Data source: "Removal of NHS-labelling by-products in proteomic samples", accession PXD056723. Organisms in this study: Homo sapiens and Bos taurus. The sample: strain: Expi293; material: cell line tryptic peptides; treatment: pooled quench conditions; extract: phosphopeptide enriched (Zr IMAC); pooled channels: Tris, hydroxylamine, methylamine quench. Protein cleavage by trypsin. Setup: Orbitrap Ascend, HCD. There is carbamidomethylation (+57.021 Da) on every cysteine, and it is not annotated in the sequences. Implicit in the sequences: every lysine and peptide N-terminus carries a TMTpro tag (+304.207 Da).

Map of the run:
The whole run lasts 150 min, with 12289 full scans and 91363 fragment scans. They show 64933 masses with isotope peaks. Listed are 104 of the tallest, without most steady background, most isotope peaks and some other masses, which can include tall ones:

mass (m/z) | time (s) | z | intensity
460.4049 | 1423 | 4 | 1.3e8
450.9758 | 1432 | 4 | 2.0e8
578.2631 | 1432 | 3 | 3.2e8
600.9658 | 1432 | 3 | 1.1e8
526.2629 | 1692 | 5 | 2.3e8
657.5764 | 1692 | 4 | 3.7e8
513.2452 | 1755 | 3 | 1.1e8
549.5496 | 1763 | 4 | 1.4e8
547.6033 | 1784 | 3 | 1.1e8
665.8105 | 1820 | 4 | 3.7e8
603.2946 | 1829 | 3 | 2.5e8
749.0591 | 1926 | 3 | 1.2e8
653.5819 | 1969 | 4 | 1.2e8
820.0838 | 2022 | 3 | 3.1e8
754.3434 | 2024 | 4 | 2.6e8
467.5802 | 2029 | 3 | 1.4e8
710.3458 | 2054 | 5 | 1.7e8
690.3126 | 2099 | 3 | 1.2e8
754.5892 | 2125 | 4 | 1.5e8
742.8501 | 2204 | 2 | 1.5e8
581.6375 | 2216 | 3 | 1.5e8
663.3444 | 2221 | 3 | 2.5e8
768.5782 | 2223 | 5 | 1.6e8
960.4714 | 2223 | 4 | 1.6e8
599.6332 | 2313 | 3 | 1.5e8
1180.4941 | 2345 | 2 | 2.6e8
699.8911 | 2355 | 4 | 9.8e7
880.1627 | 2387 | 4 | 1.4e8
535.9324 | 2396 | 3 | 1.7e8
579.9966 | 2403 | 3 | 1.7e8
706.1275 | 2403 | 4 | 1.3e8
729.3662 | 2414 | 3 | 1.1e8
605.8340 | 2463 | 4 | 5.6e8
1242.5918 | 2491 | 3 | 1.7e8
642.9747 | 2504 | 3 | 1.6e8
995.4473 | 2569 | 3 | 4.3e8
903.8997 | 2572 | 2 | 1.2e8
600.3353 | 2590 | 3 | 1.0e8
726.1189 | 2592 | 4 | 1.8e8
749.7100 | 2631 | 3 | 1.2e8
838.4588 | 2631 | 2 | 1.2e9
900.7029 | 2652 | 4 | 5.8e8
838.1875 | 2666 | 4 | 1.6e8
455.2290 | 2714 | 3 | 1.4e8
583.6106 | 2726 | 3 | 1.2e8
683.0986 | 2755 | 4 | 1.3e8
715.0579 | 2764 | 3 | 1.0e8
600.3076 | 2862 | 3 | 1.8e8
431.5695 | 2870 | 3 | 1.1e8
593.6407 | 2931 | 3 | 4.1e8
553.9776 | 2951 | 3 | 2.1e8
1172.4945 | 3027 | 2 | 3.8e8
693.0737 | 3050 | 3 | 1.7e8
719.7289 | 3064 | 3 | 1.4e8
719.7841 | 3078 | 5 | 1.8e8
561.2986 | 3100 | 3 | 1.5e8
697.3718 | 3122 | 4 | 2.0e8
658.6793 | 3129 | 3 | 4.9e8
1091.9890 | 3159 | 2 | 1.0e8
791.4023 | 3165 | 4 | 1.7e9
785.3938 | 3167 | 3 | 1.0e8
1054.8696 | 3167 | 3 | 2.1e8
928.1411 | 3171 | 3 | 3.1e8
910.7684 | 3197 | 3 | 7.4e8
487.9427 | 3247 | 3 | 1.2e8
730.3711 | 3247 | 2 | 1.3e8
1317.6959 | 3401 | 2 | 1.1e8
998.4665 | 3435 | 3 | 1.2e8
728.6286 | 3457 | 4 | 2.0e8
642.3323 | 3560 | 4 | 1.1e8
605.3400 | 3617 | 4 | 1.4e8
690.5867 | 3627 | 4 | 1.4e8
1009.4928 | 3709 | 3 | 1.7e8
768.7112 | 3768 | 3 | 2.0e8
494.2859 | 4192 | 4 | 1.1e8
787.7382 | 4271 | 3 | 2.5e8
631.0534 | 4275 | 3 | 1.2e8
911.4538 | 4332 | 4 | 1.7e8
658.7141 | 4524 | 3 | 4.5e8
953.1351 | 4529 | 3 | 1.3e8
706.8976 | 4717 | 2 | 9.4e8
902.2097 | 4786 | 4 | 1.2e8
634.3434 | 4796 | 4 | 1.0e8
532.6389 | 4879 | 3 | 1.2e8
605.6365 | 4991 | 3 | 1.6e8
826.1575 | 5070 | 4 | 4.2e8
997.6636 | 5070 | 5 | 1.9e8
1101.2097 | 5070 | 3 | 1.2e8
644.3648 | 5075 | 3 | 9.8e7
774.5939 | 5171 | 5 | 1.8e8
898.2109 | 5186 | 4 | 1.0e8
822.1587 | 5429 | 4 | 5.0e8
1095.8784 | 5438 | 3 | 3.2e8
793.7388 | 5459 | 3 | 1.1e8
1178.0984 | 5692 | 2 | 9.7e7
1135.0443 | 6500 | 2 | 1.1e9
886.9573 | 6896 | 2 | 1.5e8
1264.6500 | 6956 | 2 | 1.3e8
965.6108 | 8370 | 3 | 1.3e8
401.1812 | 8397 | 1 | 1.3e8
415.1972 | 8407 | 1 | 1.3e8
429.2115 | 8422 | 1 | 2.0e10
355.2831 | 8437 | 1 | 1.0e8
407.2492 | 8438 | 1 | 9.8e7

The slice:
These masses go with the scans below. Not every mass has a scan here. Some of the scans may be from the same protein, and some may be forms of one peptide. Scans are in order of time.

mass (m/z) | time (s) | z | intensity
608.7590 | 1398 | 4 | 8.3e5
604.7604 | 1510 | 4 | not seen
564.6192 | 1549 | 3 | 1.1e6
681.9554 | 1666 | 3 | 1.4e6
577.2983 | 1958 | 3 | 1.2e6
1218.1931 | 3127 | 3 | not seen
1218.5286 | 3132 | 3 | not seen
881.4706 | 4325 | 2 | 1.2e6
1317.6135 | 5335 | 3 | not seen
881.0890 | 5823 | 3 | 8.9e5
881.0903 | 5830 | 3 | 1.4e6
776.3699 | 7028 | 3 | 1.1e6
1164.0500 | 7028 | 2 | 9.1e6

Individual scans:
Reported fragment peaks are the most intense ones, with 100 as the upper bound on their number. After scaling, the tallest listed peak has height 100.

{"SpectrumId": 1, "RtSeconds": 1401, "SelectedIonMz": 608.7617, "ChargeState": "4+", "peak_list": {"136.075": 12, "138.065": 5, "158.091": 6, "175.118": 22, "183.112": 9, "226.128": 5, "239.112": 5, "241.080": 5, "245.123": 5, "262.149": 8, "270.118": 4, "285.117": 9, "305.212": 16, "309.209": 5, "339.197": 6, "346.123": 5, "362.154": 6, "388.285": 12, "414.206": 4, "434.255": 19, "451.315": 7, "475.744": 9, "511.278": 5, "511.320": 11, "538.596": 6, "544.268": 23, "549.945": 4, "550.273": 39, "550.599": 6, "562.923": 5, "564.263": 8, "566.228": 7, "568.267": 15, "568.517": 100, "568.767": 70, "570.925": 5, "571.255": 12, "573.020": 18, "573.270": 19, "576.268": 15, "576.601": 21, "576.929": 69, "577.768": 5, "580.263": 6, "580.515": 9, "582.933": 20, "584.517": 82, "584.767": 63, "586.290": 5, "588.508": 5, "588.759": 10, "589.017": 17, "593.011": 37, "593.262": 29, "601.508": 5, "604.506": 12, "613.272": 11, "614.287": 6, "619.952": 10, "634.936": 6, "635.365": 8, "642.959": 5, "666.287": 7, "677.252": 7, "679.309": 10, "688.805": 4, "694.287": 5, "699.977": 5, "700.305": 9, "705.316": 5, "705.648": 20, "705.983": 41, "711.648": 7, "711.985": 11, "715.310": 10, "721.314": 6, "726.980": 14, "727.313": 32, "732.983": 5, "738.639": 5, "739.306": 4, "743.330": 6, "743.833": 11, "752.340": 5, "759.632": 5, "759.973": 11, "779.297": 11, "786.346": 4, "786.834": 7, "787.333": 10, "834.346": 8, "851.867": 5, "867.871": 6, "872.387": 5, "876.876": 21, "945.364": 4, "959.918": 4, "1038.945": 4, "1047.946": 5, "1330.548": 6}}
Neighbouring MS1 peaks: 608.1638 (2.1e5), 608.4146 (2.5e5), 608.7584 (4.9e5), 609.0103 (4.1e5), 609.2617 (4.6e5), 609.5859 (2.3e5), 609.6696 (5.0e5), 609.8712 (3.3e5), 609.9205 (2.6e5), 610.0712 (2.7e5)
Best match: ESRYEEEEEQS(+79.97)RSM(+15.99)SR
How sure: possible
Alternatives: ESRYEEEEEQSRS(+79.97)M(+15.99)SR (possible)
The doubt is over which residue is modified.
Assigned peaks for the first candidate:
136.075	immonium Y
158.091	y1-NH3+
175.118	y1+
245.123	y2-NH3+
262.149	y2+
305.212	intact tag
339.197	b3++
434.255	b1+
604.506	precursor-NH3++++
614.287	b7++
743.330	b9++
743.833	b9++ iso1

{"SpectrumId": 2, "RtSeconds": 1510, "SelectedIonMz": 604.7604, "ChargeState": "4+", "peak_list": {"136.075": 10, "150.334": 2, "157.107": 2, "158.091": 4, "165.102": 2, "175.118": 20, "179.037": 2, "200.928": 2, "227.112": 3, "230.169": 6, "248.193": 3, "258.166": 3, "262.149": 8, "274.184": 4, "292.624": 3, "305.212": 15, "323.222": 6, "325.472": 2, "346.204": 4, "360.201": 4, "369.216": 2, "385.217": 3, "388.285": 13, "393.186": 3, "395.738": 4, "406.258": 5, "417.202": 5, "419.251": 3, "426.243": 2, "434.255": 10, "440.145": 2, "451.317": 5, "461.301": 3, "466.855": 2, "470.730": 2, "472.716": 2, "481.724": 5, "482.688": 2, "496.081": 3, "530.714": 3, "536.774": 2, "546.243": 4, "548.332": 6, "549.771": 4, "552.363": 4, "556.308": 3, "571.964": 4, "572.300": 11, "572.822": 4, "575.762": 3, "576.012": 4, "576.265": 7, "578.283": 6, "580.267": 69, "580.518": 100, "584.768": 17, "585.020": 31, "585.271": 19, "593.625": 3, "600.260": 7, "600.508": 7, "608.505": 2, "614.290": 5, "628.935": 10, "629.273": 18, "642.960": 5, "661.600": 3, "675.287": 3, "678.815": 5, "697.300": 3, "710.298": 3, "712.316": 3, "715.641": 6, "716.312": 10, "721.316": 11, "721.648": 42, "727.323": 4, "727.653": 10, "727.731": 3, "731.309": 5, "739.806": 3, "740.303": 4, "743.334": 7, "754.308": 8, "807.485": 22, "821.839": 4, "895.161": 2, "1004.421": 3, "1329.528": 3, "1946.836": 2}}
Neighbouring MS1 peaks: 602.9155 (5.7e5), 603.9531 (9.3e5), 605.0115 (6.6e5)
Best match: ESRYEEEEEQS(+79.97)RSMSR
How sure: possible
Alternatives: ESRYEEEEEQSRS(+79.97)MSR (possible)
The doubt is over which residue is modified.
Assigned peaks for the first candidate:
136.075	immonium Y
157.107	y1-H2O+
158.091	y1-NH3+
175.118	y1+
262.149	y2+
305.212	intact tag
393.186	y3+
406.258	a1+
417.202	y7-H3PO4++
434.255	b1+
481.724	y8-H3PO4++
530.714	y8++
546.243	y9-H3PO4++
549.771	b6++
580.267	precursor-H3PO4++++
580.518	precursor-H3PO4++++ iso1
600.260	precursor-H2O++++
600.508	precursor-NH3++++
614.290	b7++
661.600	y15+++
675.287	b13+++
678.815	b8++
739.806	y12-H3PO4++
740.303	y12-H3PO4++ iso1
743.334	b9++

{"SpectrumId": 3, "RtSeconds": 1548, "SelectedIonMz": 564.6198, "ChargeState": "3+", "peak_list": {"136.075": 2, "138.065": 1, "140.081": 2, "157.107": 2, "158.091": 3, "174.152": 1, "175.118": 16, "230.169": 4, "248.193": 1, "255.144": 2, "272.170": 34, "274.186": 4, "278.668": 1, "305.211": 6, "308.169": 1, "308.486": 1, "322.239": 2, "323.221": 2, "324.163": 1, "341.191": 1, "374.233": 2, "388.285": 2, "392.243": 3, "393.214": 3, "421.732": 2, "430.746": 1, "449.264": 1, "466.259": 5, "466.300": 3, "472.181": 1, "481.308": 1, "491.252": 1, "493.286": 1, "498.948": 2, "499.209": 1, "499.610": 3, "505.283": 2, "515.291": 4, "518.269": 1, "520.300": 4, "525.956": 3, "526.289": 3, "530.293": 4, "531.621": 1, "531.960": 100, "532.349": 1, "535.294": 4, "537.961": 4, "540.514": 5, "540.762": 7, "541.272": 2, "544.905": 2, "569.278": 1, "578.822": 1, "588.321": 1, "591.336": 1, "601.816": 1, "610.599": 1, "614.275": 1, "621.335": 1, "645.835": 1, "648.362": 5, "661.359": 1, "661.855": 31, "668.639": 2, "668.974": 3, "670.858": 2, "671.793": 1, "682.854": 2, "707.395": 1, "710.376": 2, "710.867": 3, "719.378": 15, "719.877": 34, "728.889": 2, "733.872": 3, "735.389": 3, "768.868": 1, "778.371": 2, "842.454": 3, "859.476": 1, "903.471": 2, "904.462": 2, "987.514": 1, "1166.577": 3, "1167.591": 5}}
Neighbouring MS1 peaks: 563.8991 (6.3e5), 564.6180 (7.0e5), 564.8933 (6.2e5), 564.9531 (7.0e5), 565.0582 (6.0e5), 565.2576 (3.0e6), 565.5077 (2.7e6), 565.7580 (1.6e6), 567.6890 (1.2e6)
Best match: SAGAGSPARPPS(+79.97)PR
How sure: confident
Alternatives: -
Assigned peaks:
157.107	y1-H2O+
158.091	y1-NH3+
175.118	y1+
255.144	y2-NH3+
272.170	y2+
305.211	intact tag
341.191	y3-H3PO4+
392.243	b1+
520.300	b3+
530.293	b9++
531.960	precursor-H3PO4+++
535.294	y5-H3PO4+
578.822	b10++
591.336	b4+
601.816	y13-H3PO4++
648.362	b5+
661.855	b12-H3PO4++
707.395	a6+
710.376	b13-H3PO4++
735.389	b6+
859.476	y8-H3PO4+
903.471	b8+

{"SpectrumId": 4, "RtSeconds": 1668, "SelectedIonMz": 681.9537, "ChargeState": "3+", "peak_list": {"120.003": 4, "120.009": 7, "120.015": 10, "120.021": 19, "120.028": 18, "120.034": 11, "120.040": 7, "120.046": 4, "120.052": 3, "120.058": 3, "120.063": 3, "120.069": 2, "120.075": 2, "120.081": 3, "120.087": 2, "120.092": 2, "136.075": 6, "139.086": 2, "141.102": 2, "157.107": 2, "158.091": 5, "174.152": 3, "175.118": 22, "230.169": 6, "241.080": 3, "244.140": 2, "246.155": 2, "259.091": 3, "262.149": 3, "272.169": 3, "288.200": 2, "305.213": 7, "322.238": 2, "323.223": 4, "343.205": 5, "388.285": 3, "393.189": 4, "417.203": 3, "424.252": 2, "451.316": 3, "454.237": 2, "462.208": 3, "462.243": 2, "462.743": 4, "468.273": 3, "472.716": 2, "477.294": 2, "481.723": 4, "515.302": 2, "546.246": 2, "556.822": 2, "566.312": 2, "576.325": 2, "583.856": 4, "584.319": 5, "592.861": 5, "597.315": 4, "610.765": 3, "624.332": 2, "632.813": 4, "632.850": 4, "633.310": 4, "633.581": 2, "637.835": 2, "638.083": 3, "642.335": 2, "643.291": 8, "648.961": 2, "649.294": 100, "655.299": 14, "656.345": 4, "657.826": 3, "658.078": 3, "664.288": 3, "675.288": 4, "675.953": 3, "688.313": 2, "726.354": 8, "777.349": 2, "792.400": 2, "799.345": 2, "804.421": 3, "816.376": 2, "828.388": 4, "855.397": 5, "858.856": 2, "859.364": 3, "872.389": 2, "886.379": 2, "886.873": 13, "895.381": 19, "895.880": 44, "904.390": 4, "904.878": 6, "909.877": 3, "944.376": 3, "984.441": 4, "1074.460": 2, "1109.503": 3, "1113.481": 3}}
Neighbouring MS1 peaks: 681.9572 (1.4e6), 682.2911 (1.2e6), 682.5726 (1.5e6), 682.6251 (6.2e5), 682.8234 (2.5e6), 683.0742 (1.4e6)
Best match: YEEEEEQSRS(+79.97)MSR
How sure: likely
Alternatives: YEEEEEQS(+79.97)RSMSR (unlikely)
The doubt is over which residue is modified.
Assigned peaks for the first candidate:
136.075	immonium Y
157.107	y1-H2O+
158.091	y1-NH3+
175.118	y1+
244.140	y2-H2O+
262.149	y2+
305.213	intact tag
393.189	y3+
417.203	y7-H3PO4++
462.208	y4-H3PO4+
468.273	b1+
481.723	y8-H3PO4++
546.246	y9-H3PO4++
597.315	b2+
610.765	y10-H3PO4++
649.294	precursor-H3PO4+++
675.288	y11-H3PO4++
675.953	precursor-H2O+++
726.354	b3+
777.349	b10-H3PO4++
855.397	b4+
886.379	b12-H3PO4++
984.441	b5+
1113.481	b6+

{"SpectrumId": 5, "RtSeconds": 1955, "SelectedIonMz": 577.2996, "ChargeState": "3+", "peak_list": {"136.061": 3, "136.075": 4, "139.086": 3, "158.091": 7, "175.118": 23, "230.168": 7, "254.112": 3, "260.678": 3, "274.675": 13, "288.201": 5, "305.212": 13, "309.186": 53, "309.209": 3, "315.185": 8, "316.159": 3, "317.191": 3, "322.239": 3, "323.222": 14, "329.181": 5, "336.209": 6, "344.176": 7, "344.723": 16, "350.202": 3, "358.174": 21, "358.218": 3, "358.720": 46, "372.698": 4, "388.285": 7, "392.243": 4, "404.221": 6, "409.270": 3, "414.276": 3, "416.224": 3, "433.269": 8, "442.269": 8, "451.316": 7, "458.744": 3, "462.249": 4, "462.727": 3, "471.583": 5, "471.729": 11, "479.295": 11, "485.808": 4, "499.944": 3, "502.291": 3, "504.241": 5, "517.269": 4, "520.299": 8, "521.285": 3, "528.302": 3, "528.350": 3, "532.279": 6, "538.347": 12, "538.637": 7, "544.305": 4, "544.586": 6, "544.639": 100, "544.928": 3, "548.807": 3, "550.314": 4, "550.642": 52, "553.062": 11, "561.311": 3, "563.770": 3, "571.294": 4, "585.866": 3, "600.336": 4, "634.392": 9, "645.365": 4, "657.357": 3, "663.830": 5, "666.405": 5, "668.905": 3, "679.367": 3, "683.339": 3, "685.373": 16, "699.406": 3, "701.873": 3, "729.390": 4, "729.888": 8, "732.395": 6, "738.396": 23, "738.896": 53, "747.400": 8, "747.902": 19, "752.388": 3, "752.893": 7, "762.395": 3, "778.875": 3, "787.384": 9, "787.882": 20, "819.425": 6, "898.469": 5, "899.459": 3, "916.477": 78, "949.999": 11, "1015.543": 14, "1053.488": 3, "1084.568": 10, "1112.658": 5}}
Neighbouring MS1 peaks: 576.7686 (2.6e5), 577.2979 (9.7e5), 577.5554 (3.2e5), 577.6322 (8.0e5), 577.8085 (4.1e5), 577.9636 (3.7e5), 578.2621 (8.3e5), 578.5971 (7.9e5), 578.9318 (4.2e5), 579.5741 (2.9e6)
Best match: SRS(+79.97)VPSSLQASAR
How sure: confident
Alternatives: -
Assigned peaks:
158.091	y1-NH3+
175.118	y1+
274.675	b2++
305.212	intact tag
309.186	b3-H3PO4++
316.159	y3-NH3+
329.181	int. SLQ
358.174	b3++
358.720	b4-H3PO4++
392.243	b1+
404.221	y4+
458.744	y9++
532.279	y5+
544.639	precursor-H3PO4+++
571.294	precursor-H2O+++
645.365	y6+
663.830	b9++
732.395	y7+
819.425	y8+
898.469	y9-H2O+
899.459	y9-NH3+
916.477	y9+
1015.543	y10+
1084.568	y11-H3PO4+

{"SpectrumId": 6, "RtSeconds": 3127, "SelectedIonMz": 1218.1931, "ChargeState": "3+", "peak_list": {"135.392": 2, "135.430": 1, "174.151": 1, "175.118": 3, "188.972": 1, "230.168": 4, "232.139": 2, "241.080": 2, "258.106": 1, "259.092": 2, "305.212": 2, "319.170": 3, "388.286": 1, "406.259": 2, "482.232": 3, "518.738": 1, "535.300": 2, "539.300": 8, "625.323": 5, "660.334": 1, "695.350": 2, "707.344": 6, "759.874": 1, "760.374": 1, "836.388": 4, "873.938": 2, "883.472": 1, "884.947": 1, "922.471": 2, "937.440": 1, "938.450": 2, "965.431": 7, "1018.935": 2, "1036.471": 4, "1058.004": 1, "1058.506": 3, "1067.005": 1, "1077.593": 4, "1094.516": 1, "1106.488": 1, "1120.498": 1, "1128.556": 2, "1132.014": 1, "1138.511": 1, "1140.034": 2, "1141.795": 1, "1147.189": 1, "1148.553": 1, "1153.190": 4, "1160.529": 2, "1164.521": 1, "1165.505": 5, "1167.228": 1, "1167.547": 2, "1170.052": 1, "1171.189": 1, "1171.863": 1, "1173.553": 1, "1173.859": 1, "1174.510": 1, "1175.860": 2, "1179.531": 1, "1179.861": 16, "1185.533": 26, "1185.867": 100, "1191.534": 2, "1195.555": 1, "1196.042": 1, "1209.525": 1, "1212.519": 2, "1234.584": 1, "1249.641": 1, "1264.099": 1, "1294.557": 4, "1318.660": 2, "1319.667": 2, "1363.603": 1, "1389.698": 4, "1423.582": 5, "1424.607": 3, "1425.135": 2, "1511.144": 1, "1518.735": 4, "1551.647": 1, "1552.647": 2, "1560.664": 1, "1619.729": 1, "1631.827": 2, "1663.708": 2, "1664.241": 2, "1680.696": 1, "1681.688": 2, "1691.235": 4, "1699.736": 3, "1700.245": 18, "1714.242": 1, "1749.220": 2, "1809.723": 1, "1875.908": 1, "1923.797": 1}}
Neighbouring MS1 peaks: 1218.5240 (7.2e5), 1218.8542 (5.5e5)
Best match: TEGDEEAEEEQEENLEAS(+79.97)GDYKYSGR
How sure: confident
Alternatives: -
Assigned peaks:
175.118	y1+
232.139	y2+
305.212	intact tag
319.170	y3+
406.259	b1+
482.232	y4+
535.300	b2+
539.300	y6++
625.323	y8++
695.350	y10-H3PO4++
707.344	b4+
759.874	y11-H3PO4++
760.374	y11-H3PO4++ iso1
836.388	b5+
937.440	a6+
965.431	b6+
1036.471	b7+
1077.593	y6+
1106.488	y16-H2O++
1165.505	b8+
1185.533	precursor-H3PO4+++
1185.867	precursor-H3PO4+++ iso1
1195.555	y18-H3PO4++
1212.519	precursor-NH3+++
1249.641	y8+
1294.557	b9+
1318.660	y9-H3PO4+
1319.667	y9-H3PO4+ iso1
1389.698	y10-H3PO4+
1423.582	b10+
1518.735	y11-H3PO4+
1551.647	b11+
1552.647	b11+ iso1
1631.827	y12-H3PO4+
1680.696	b12+
1681.688	b12+ iso1
1809.723	b13+

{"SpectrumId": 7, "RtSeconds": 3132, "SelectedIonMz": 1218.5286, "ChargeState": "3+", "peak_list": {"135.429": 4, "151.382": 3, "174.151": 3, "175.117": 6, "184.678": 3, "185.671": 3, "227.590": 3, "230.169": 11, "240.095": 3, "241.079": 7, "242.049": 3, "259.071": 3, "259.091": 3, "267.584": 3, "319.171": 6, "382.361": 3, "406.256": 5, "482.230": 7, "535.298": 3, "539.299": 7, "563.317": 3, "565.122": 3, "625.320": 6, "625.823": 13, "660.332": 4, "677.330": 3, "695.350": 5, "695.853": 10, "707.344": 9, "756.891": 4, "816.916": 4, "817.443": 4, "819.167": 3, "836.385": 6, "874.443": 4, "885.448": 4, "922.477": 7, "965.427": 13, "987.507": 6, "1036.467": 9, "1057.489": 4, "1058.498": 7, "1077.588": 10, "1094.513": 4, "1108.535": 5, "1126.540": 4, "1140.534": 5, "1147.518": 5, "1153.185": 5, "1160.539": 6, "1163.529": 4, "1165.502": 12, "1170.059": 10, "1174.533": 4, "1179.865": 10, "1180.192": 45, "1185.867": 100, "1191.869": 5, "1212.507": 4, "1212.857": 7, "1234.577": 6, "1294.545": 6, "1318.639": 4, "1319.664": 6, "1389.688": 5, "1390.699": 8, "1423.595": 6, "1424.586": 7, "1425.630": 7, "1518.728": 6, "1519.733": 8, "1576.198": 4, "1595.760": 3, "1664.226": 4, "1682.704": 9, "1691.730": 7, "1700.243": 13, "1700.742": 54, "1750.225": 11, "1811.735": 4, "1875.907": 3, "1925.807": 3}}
Best match: TEGDEEAEEEQEENLEAS(+79.97)GDYKYSGR with an M+1 precursor
How sure: probable
Alternatives: TEGDEEAEEEQEEN(+0.98)LEAS(+79.97)GDYKYSGR (unlikely)
A deamidated peptide is hard to tell from a heavier isotope of the unmodified one.
Assigned peaks for the first candidate:
175.117	y1+
319.171	y3+
406.256	b1+
482.230	y4+
535.298	b2+
539.299	y6++
625.320	y8++
625.823	y8++ iso1
695.350	y10-H3PO4++
695.853	y10-H3PO4++ iso1
707.344	b4+
836.385	b5+
965.427	b6+
1036.467	b7+
1077.588	y6+
1165.502	b8+
1212.507	precursor-NH3+++
1294.545	b9+
1389.688	y10-H3PO4+
1390.699	y10-H3PO4+ iso1
1423.595	b10+
1424.586	b10+ iso1
1518.728	y11-H3PO4+
1519.733	y11-H3PO4+ iso1

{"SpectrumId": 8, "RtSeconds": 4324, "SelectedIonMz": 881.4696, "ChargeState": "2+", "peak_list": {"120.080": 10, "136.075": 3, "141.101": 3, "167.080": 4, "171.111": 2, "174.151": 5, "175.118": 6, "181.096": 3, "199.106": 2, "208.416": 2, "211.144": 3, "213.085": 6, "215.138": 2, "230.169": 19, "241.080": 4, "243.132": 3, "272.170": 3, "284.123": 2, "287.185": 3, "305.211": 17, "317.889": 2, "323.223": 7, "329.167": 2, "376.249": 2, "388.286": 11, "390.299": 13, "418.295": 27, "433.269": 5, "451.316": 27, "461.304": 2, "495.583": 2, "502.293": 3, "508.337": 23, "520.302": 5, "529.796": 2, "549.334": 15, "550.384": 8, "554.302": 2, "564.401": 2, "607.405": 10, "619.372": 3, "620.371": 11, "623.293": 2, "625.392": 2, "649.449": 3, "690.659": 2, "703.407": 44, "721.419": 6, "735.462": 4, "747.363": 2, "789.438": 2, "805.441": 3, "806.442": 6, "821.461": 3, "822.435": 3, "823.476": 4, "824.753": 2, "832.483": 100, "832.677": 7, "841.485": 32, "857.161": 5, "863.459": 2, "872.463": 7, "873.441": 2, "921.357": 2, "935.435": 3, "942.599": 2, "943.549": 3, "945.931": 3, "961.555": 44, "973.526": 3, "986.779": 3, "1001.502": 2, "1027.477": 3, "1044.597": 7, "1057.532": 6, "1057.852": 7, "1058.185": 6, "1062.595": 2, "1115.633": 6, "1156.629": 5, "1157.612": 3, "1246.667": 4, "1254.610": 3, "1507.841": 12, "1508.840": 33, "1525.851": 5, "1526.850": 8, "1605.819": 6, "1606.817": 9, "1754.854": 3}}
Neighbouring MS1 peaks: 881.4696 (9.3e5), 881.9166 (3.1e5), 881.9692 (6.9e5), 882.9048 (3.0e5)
Best match: IMAT(+79.97)PEQVGK
How sure: confident
Alternatives: -
Assigned peaks:
305.211	intact tag
390.299	a1+
418.295	b1+
451.316	y1+
508.337	y2+
549.334	b2+
607.405	y3+
620.371	b3+
703.407	b4-H3PO4+
735.462	y4+
832.483	precursor-H3PO4++
872.463	precursor-H2O++
943.549	y6-H2O+
961.555	y6+
1027.477	b6+
1044.597	y7-H3PO4+
1115.633	y8-H3PO4+
1156.629	b8-H3PO4+
1246.667	y9-H3PO4+
1254.610	b8+

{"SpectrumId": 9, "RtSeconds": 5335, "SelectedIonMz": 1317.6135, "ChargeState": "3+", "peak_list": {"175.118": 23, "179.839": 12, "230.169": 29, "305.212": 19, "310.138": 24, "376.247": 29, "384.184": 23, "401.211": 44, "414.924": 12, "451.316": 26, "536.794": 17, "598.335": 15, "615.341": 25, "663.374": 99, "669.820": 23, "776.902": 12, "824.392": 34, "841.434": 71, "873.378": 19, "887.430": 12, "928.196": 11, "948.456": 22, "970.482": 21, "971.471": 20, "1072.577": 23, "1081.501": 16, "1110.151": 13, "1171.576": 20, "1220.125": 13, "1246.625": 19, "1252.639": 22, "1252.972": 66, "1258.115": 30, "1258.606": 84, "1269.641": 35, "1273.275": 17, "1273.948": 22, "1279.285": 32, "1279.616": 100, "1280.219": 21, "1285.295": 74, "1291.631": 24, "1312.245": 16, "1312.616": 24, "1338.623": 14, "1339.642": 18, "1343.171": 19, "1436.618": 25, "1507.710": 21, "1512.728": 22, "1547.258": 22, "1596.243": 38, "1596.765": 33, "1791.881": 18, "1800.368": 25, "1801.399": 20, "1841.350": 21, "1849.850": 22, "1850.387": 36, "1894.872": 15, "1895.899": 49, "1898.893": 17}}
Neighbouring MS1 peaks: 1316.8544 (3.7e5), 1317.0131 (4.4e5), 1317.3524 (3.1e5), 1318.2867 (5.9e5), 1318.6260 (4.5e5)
Best match: AFAS(+79.97)PRSS(+79.97)PAPPDLPTPGSAAGVQQEEPETIPER
How sure: likely
Alternatives: AFAS(+79.97)PRS(+79.97)SPAPPDLPTPGSAAGVQQEEPETIPER (unlikely)
The doubt is over which residue is modified.
Assigned peaks for the first candidate:
175.118	y1+
305.212	intact tag
310.138	int. PPD
376.247	b1+
384.184	y3-NH3+
401.211	y3+
615.341	y5+
663.374	b4-H3PO4+
669.820	b10-H3PO4++
824.392	b13-H3PO4++
841.434	y7+
873.378	b13++
970.482	y8+
1081.501	y9-H2O+
1171.576	b21-H3PO4++
1258.115	y24++
1258.606	y24++ iso1
1436.618	b10+

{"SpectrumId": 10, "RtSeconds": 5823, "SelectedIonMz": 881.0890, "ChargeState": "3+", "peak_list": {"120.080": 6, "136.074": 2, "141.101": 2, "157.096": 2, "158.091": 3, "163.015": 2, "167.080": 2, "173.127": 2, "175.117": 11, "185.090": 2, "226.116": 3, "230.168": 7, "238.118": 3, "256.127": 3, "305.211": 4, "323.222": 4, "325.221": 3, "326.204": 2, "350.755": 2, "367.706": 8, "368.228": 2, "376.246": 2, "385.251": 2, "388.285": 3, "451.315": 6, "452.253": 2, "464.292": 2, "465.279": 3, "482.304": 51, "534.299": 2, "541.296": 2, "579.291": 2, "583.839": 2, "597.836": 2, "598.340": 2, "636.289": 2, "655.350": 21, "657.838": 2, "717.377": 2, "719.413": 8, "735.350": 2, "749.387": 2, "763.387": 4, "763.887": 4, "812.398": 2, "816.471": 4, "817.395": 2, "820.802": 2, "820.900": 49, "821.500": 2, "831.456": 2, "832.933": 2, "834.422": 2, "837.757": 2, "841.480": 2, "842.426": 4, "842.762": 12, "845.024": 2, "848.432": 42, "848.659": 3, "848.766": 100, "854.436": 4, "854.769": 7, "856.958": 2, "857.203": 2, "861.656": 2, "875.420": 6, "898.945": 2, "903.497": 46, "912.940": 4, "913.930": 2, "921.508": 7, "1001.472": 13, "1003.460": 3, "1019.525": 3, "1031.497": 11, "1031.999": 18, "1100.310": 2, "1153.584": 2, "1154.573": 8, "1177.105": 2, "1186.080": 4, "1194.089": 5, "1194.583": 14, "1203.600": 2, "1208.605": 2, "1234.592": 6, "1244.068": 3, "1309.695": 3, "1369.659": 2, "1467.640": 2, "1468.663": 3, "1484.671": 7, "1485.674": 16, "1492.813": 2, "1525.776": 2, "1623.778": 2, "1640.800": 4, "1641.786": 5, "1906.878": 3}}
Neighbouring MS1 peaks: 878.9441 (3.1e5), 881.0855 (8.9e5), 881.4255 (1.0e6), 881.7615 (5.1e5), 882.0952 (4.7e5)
Best match: TGRDLFSLDSEDPSPAS(+79.97)PPLR
How sure: confident
Alternatives: -
Assigned peaks:
120.080	immonium F
157.096	int. PS-CO
158.091	y1-NH3+
167.080	int. PS-H2O
175.117	y1+
185.090	int. PS
238.118	int. SPA-H2O
256.127	int. SPA
305.211	intact tag
367.706	b4++
368.228	y3-NH3+
385.251	y3+
452.253	y9-H3PO4++
464.292	y4-H2O+
465.279	y4-NH3+
482.304	y4+
541.296	b7++
597.836	b8++
598.340	b8++ iso1
655.350	b9++
717.377	b4-NH3+
719.413	y7-H3PO4+
763.387	b11++
763.887	b11++ iso1
817.395	y7+
820.900	b12++
848.432	precursor-H3PO4+++
848.766	precursor-H3PO4+++ iso1
875.420	precursor-NH3+++
903.497	y9-H3PO4+
912.940	b14++
1001.472	y9+
1031.497	b17-H3PO4++
1031.999	b17-H3PO4++ iso1
1234.592	y12-H3PO4+
1309.695	b9+
1525.776	b11+
1623.778	b12-NH3+
1640.800	b12+

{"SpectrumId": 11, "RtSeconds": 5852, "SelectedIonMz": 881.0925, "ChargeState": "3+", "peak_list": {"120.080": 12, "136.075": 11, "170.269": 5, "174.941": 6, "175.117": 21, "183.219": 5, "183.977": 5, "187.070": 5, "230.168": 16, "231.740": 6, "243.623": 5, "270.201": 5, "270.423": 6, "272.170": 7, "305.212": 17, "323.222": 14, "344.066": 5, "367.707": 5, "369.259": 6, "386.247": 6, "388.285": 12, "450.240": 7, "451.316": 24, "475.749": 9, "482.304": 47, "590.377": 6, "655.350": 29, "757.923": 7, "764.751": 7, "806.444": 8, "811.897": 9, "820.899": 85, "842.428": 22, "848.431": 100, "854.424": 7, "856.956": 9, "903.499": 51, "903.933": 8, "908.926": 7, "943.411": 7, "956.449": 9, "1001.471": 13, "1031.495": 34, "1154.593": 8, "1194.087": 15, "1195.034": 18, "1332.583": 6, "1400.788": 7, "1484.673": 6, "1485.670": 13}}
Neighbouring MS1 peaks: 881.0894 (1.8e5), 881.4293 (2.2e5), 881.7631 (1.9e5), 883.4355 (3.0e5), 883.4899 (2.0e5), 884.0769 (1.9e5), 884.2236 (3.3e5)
Same precursor as scan 10 and at about the same time. Recurring here: scan 10's b4++, b9++, b12++, y1+, y4+ and y9+.
Best match: TGRDLFSLDSEDPSPAS(+79.97)PPLR
How sure: likely
Alternatives: TGRDLFSLDSEDPS(+79.97)PASPPLR (unlikely)
The doubt is over which residue is modified.
Assigned peaks for the first candidate:
120.080	immonium F
175.117	y1+
305.212	intact tag
367.707	b4++
482.304	y4+
655.350	b9++
806.444	y8-H3PO4+
811.897	b12-H2O++
820.899	b12++
848.431	precursor-H3PO4+++
903.499	y9-H3PO4+
903.933	b14-H2O++
1001.471	y9+
1031.495	b17-H3PO4++
1332.583	y12+

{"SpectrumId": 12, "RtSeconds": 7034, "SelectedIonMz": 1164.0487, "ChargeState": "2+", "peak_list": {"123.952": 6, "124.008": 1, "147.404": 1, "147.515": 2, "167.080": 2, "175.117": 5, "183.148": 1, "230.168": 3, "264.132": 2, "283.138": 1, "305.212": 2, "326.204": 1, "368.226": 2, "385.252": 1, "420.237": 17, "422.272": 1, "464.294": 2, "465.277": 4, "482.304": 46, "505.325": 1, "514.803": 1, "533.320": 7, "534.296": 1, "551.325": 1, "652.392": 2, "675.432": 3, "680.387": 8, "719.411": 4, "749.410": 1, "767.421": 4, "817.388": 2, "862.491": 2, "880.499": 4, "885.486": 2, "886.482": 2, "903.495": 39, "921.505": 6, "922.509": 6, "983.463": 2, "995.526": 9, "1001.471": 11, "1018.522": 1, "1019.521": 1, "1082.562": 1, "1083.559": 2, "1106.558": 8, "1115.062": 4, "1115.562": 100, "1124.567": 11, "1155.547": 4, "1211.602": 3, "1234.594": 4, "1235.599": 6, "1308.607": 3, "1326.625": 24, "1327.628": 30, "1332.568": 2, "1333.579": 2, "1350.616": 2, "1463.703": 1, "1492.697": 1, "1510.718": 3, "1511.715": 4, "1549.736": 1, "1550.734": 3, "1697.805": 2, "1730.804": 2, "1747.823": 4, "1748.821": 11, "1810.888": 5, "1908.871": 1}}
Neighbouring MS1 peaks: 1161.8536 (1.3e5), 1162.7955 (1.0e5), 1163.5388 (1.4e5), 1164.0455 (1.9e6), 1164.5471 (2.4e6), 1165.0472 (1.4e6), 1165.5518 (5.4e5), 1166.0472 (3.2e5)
Against scan 10, this peptide measures about 314.16 Da lighter. Shared peaks include scan 10's y1+, y3+, y4+, y7+ and y9+. Moved by the same mass: that scan's b9+ to 995.526 (b6+ here), b11+ to 1211.602 (b8+ here), b12+ to 1326.625 (b9+ here).
Best match: DLFSLDSEDPSPAS(+79.97)PPLR
How sure: confident
Alternatives: -
Assigned peaks:
175.117	y1+
305.212	intact tag
368.226	y3-NH3+
385.252	y3+
420.237	b1+
464.294	y4-H2O+
465.277	y4-NH3+
482.304	y4+
505.325	a2+
533.320	b2+
551.325	y5-H3PO4+
652.392	a3+
680.387	b3+
719.411	y7-H3PO4+
749.410	b4-H2O+
767.421	b4+
817.388	y7+
862.491	b5-H2O+
880.499	b5+
903.495	y9-H3PO4+
983.463	y9-H2O+
995.526	b6+
1001.471	y9+
1018.522	y10-H3PO4+
1019.521	y10-H3PO4+ iso1
1082.562	b7+
1115.062	precursor-H3PO4++
1211.602	b8+
1234.594	y12-H3PO4+
1235.599	y12-H3PO4+ iso1
1308.607	b9-H2O+
1326.625	b9+
1327.628	b9+ iso1
1332.568	y12+
1333.579	y12+ iso1
1492.697	b11-H2O+
1510.718	b11+
1511.715	b11+ iso1
1549.736	y15-H3PO4+
1747.823	b14-H3PO4+

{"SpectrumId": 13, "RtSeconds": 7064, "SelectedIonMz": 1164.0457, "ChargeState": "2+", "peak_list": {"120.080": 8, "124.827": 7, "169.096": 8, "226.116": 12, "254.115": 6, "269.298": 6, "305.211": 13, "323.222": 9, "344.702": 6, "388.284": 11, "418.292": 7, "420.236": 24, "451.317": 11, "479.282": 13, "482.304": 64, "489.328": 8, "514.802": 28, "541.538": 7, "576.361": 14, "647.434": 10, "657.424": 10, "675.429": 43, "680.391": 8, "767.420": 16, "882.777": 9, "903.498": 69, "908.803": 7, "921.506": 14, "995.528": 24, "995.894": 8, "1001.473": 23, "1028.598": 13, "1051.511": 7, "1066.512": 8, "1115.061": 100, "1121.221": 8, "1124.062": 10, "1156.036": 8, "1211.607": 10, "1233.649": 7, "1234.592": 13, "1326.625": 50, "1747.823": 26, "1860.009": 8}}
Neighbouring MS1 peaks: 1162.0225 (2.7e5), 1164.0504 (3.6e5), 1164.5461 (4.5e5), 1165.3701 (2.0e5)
Same precursor as scan 12 and at about the same time. Shared peaks include that scan's b1+, b3+, b4+, b6+, b8+, b9+, y4+ and y9+.
Best match: DLFSLDSEDPSPAS(+79.97)PPLR
How sure: likely
Alternatives: DLFSLDSEDPS(+79.97)PASPPLR (unlikely)
The doubt is over which residue is modified.
Assigned peaks for the first candidate:
120.080	immonium F
169.096	int. PA
305.211	intact tag
420.236	b1+
482.304	y4+
680.391	b3+
767.420	b4+
903.498	y9-H3PO4+
995.528	b6+
1001.473	y9+
1115.061	precursor-H3PO4++
1211.607	b8+
1234.592	y12-H3PO4+
1326.625	b9+
1747.823	b14-H3PO4+

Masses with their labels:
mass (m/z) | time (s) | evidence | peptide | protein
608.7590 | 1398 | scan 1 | ESRYEEEEEQS(+79.97)RSM(+15.99)SR (only a guess) | SUPT16H, if the peptide is right
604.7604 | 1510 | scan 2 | ESRYEEEEEQS(+79.97)RSMSR (site uncertain) | SUPT16H
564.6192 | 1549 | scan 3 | SAGAGSPARPPS(+79.97)PR | LSM11
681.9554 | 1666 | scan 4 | YEEEEEQSRS(+79.97)MSR (site uncertain) | SUPT16H
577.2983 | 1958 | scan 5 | SRS(+79.97)VPSSLQASAR | LSM11
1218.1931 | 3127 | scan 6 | TEGDEEAEEEQEENLEAS(+79.97)GDYKYSGR | XRCC6
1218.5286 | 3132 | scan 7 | TEGDEEAEEEQEENLEAS(+79.97)GDYKYSGR with an M+1 precursor | XRCC6
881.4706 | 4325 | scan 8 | IMAT(+79.97)PEQVGK | XRCC6
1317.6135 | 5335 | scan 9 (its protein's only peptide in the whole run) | AFAS(+79.97)PRSS(+79.97)PAPPDLPTPGSAAGVQQEEPETIPER (site uncertain) | ZSCAN18 (rests on one peptide)
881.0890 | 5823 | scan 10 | TGRDLFSLDSEDPSPAS(+79.97)PPLR | PAGR1
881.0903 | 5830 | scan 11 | TGRDLFSLDSEDPSPAS(+79.97)PPLR (site uncertain) | PAGR1
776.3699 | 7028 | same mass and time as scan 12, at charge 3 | DLFSLDSEDPSPAS(+79.97)PPLR | PAGR1
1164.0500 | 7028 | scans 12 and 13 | DLFSLDSEDPSPAS(+79.97)PPLR | PAGR1

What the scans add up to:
- Scans 2 and 4: 2 peptides of FACT complex subunit SPT16 (SUPT16H, Q9Y5B9). These scans cover residues 1003-1018 of its 1047 residues. Scan 1 may belong here too.
- Scans 3 and 5: 2 peptides of U7 snRNA-associated Sm-like protein LSm11 (LSM11, P83369). These scans cover residues 10-23 and 278-290 of its 360 residues.
- Scans 6, 7 and 8: 2 peptides of X-ray repair cross-complementing protein 6 (XRCC6, P12956). These scans cover residues 10-35 and 452-461 of its 609 residues.
- Scans 10, 11, 12 and 13: 2 peptides of PAXIP1-associated glutamate-rich protein 1 (PAGR1, Q9BTK6). These scans cover residues 221-241 of its 254 residues.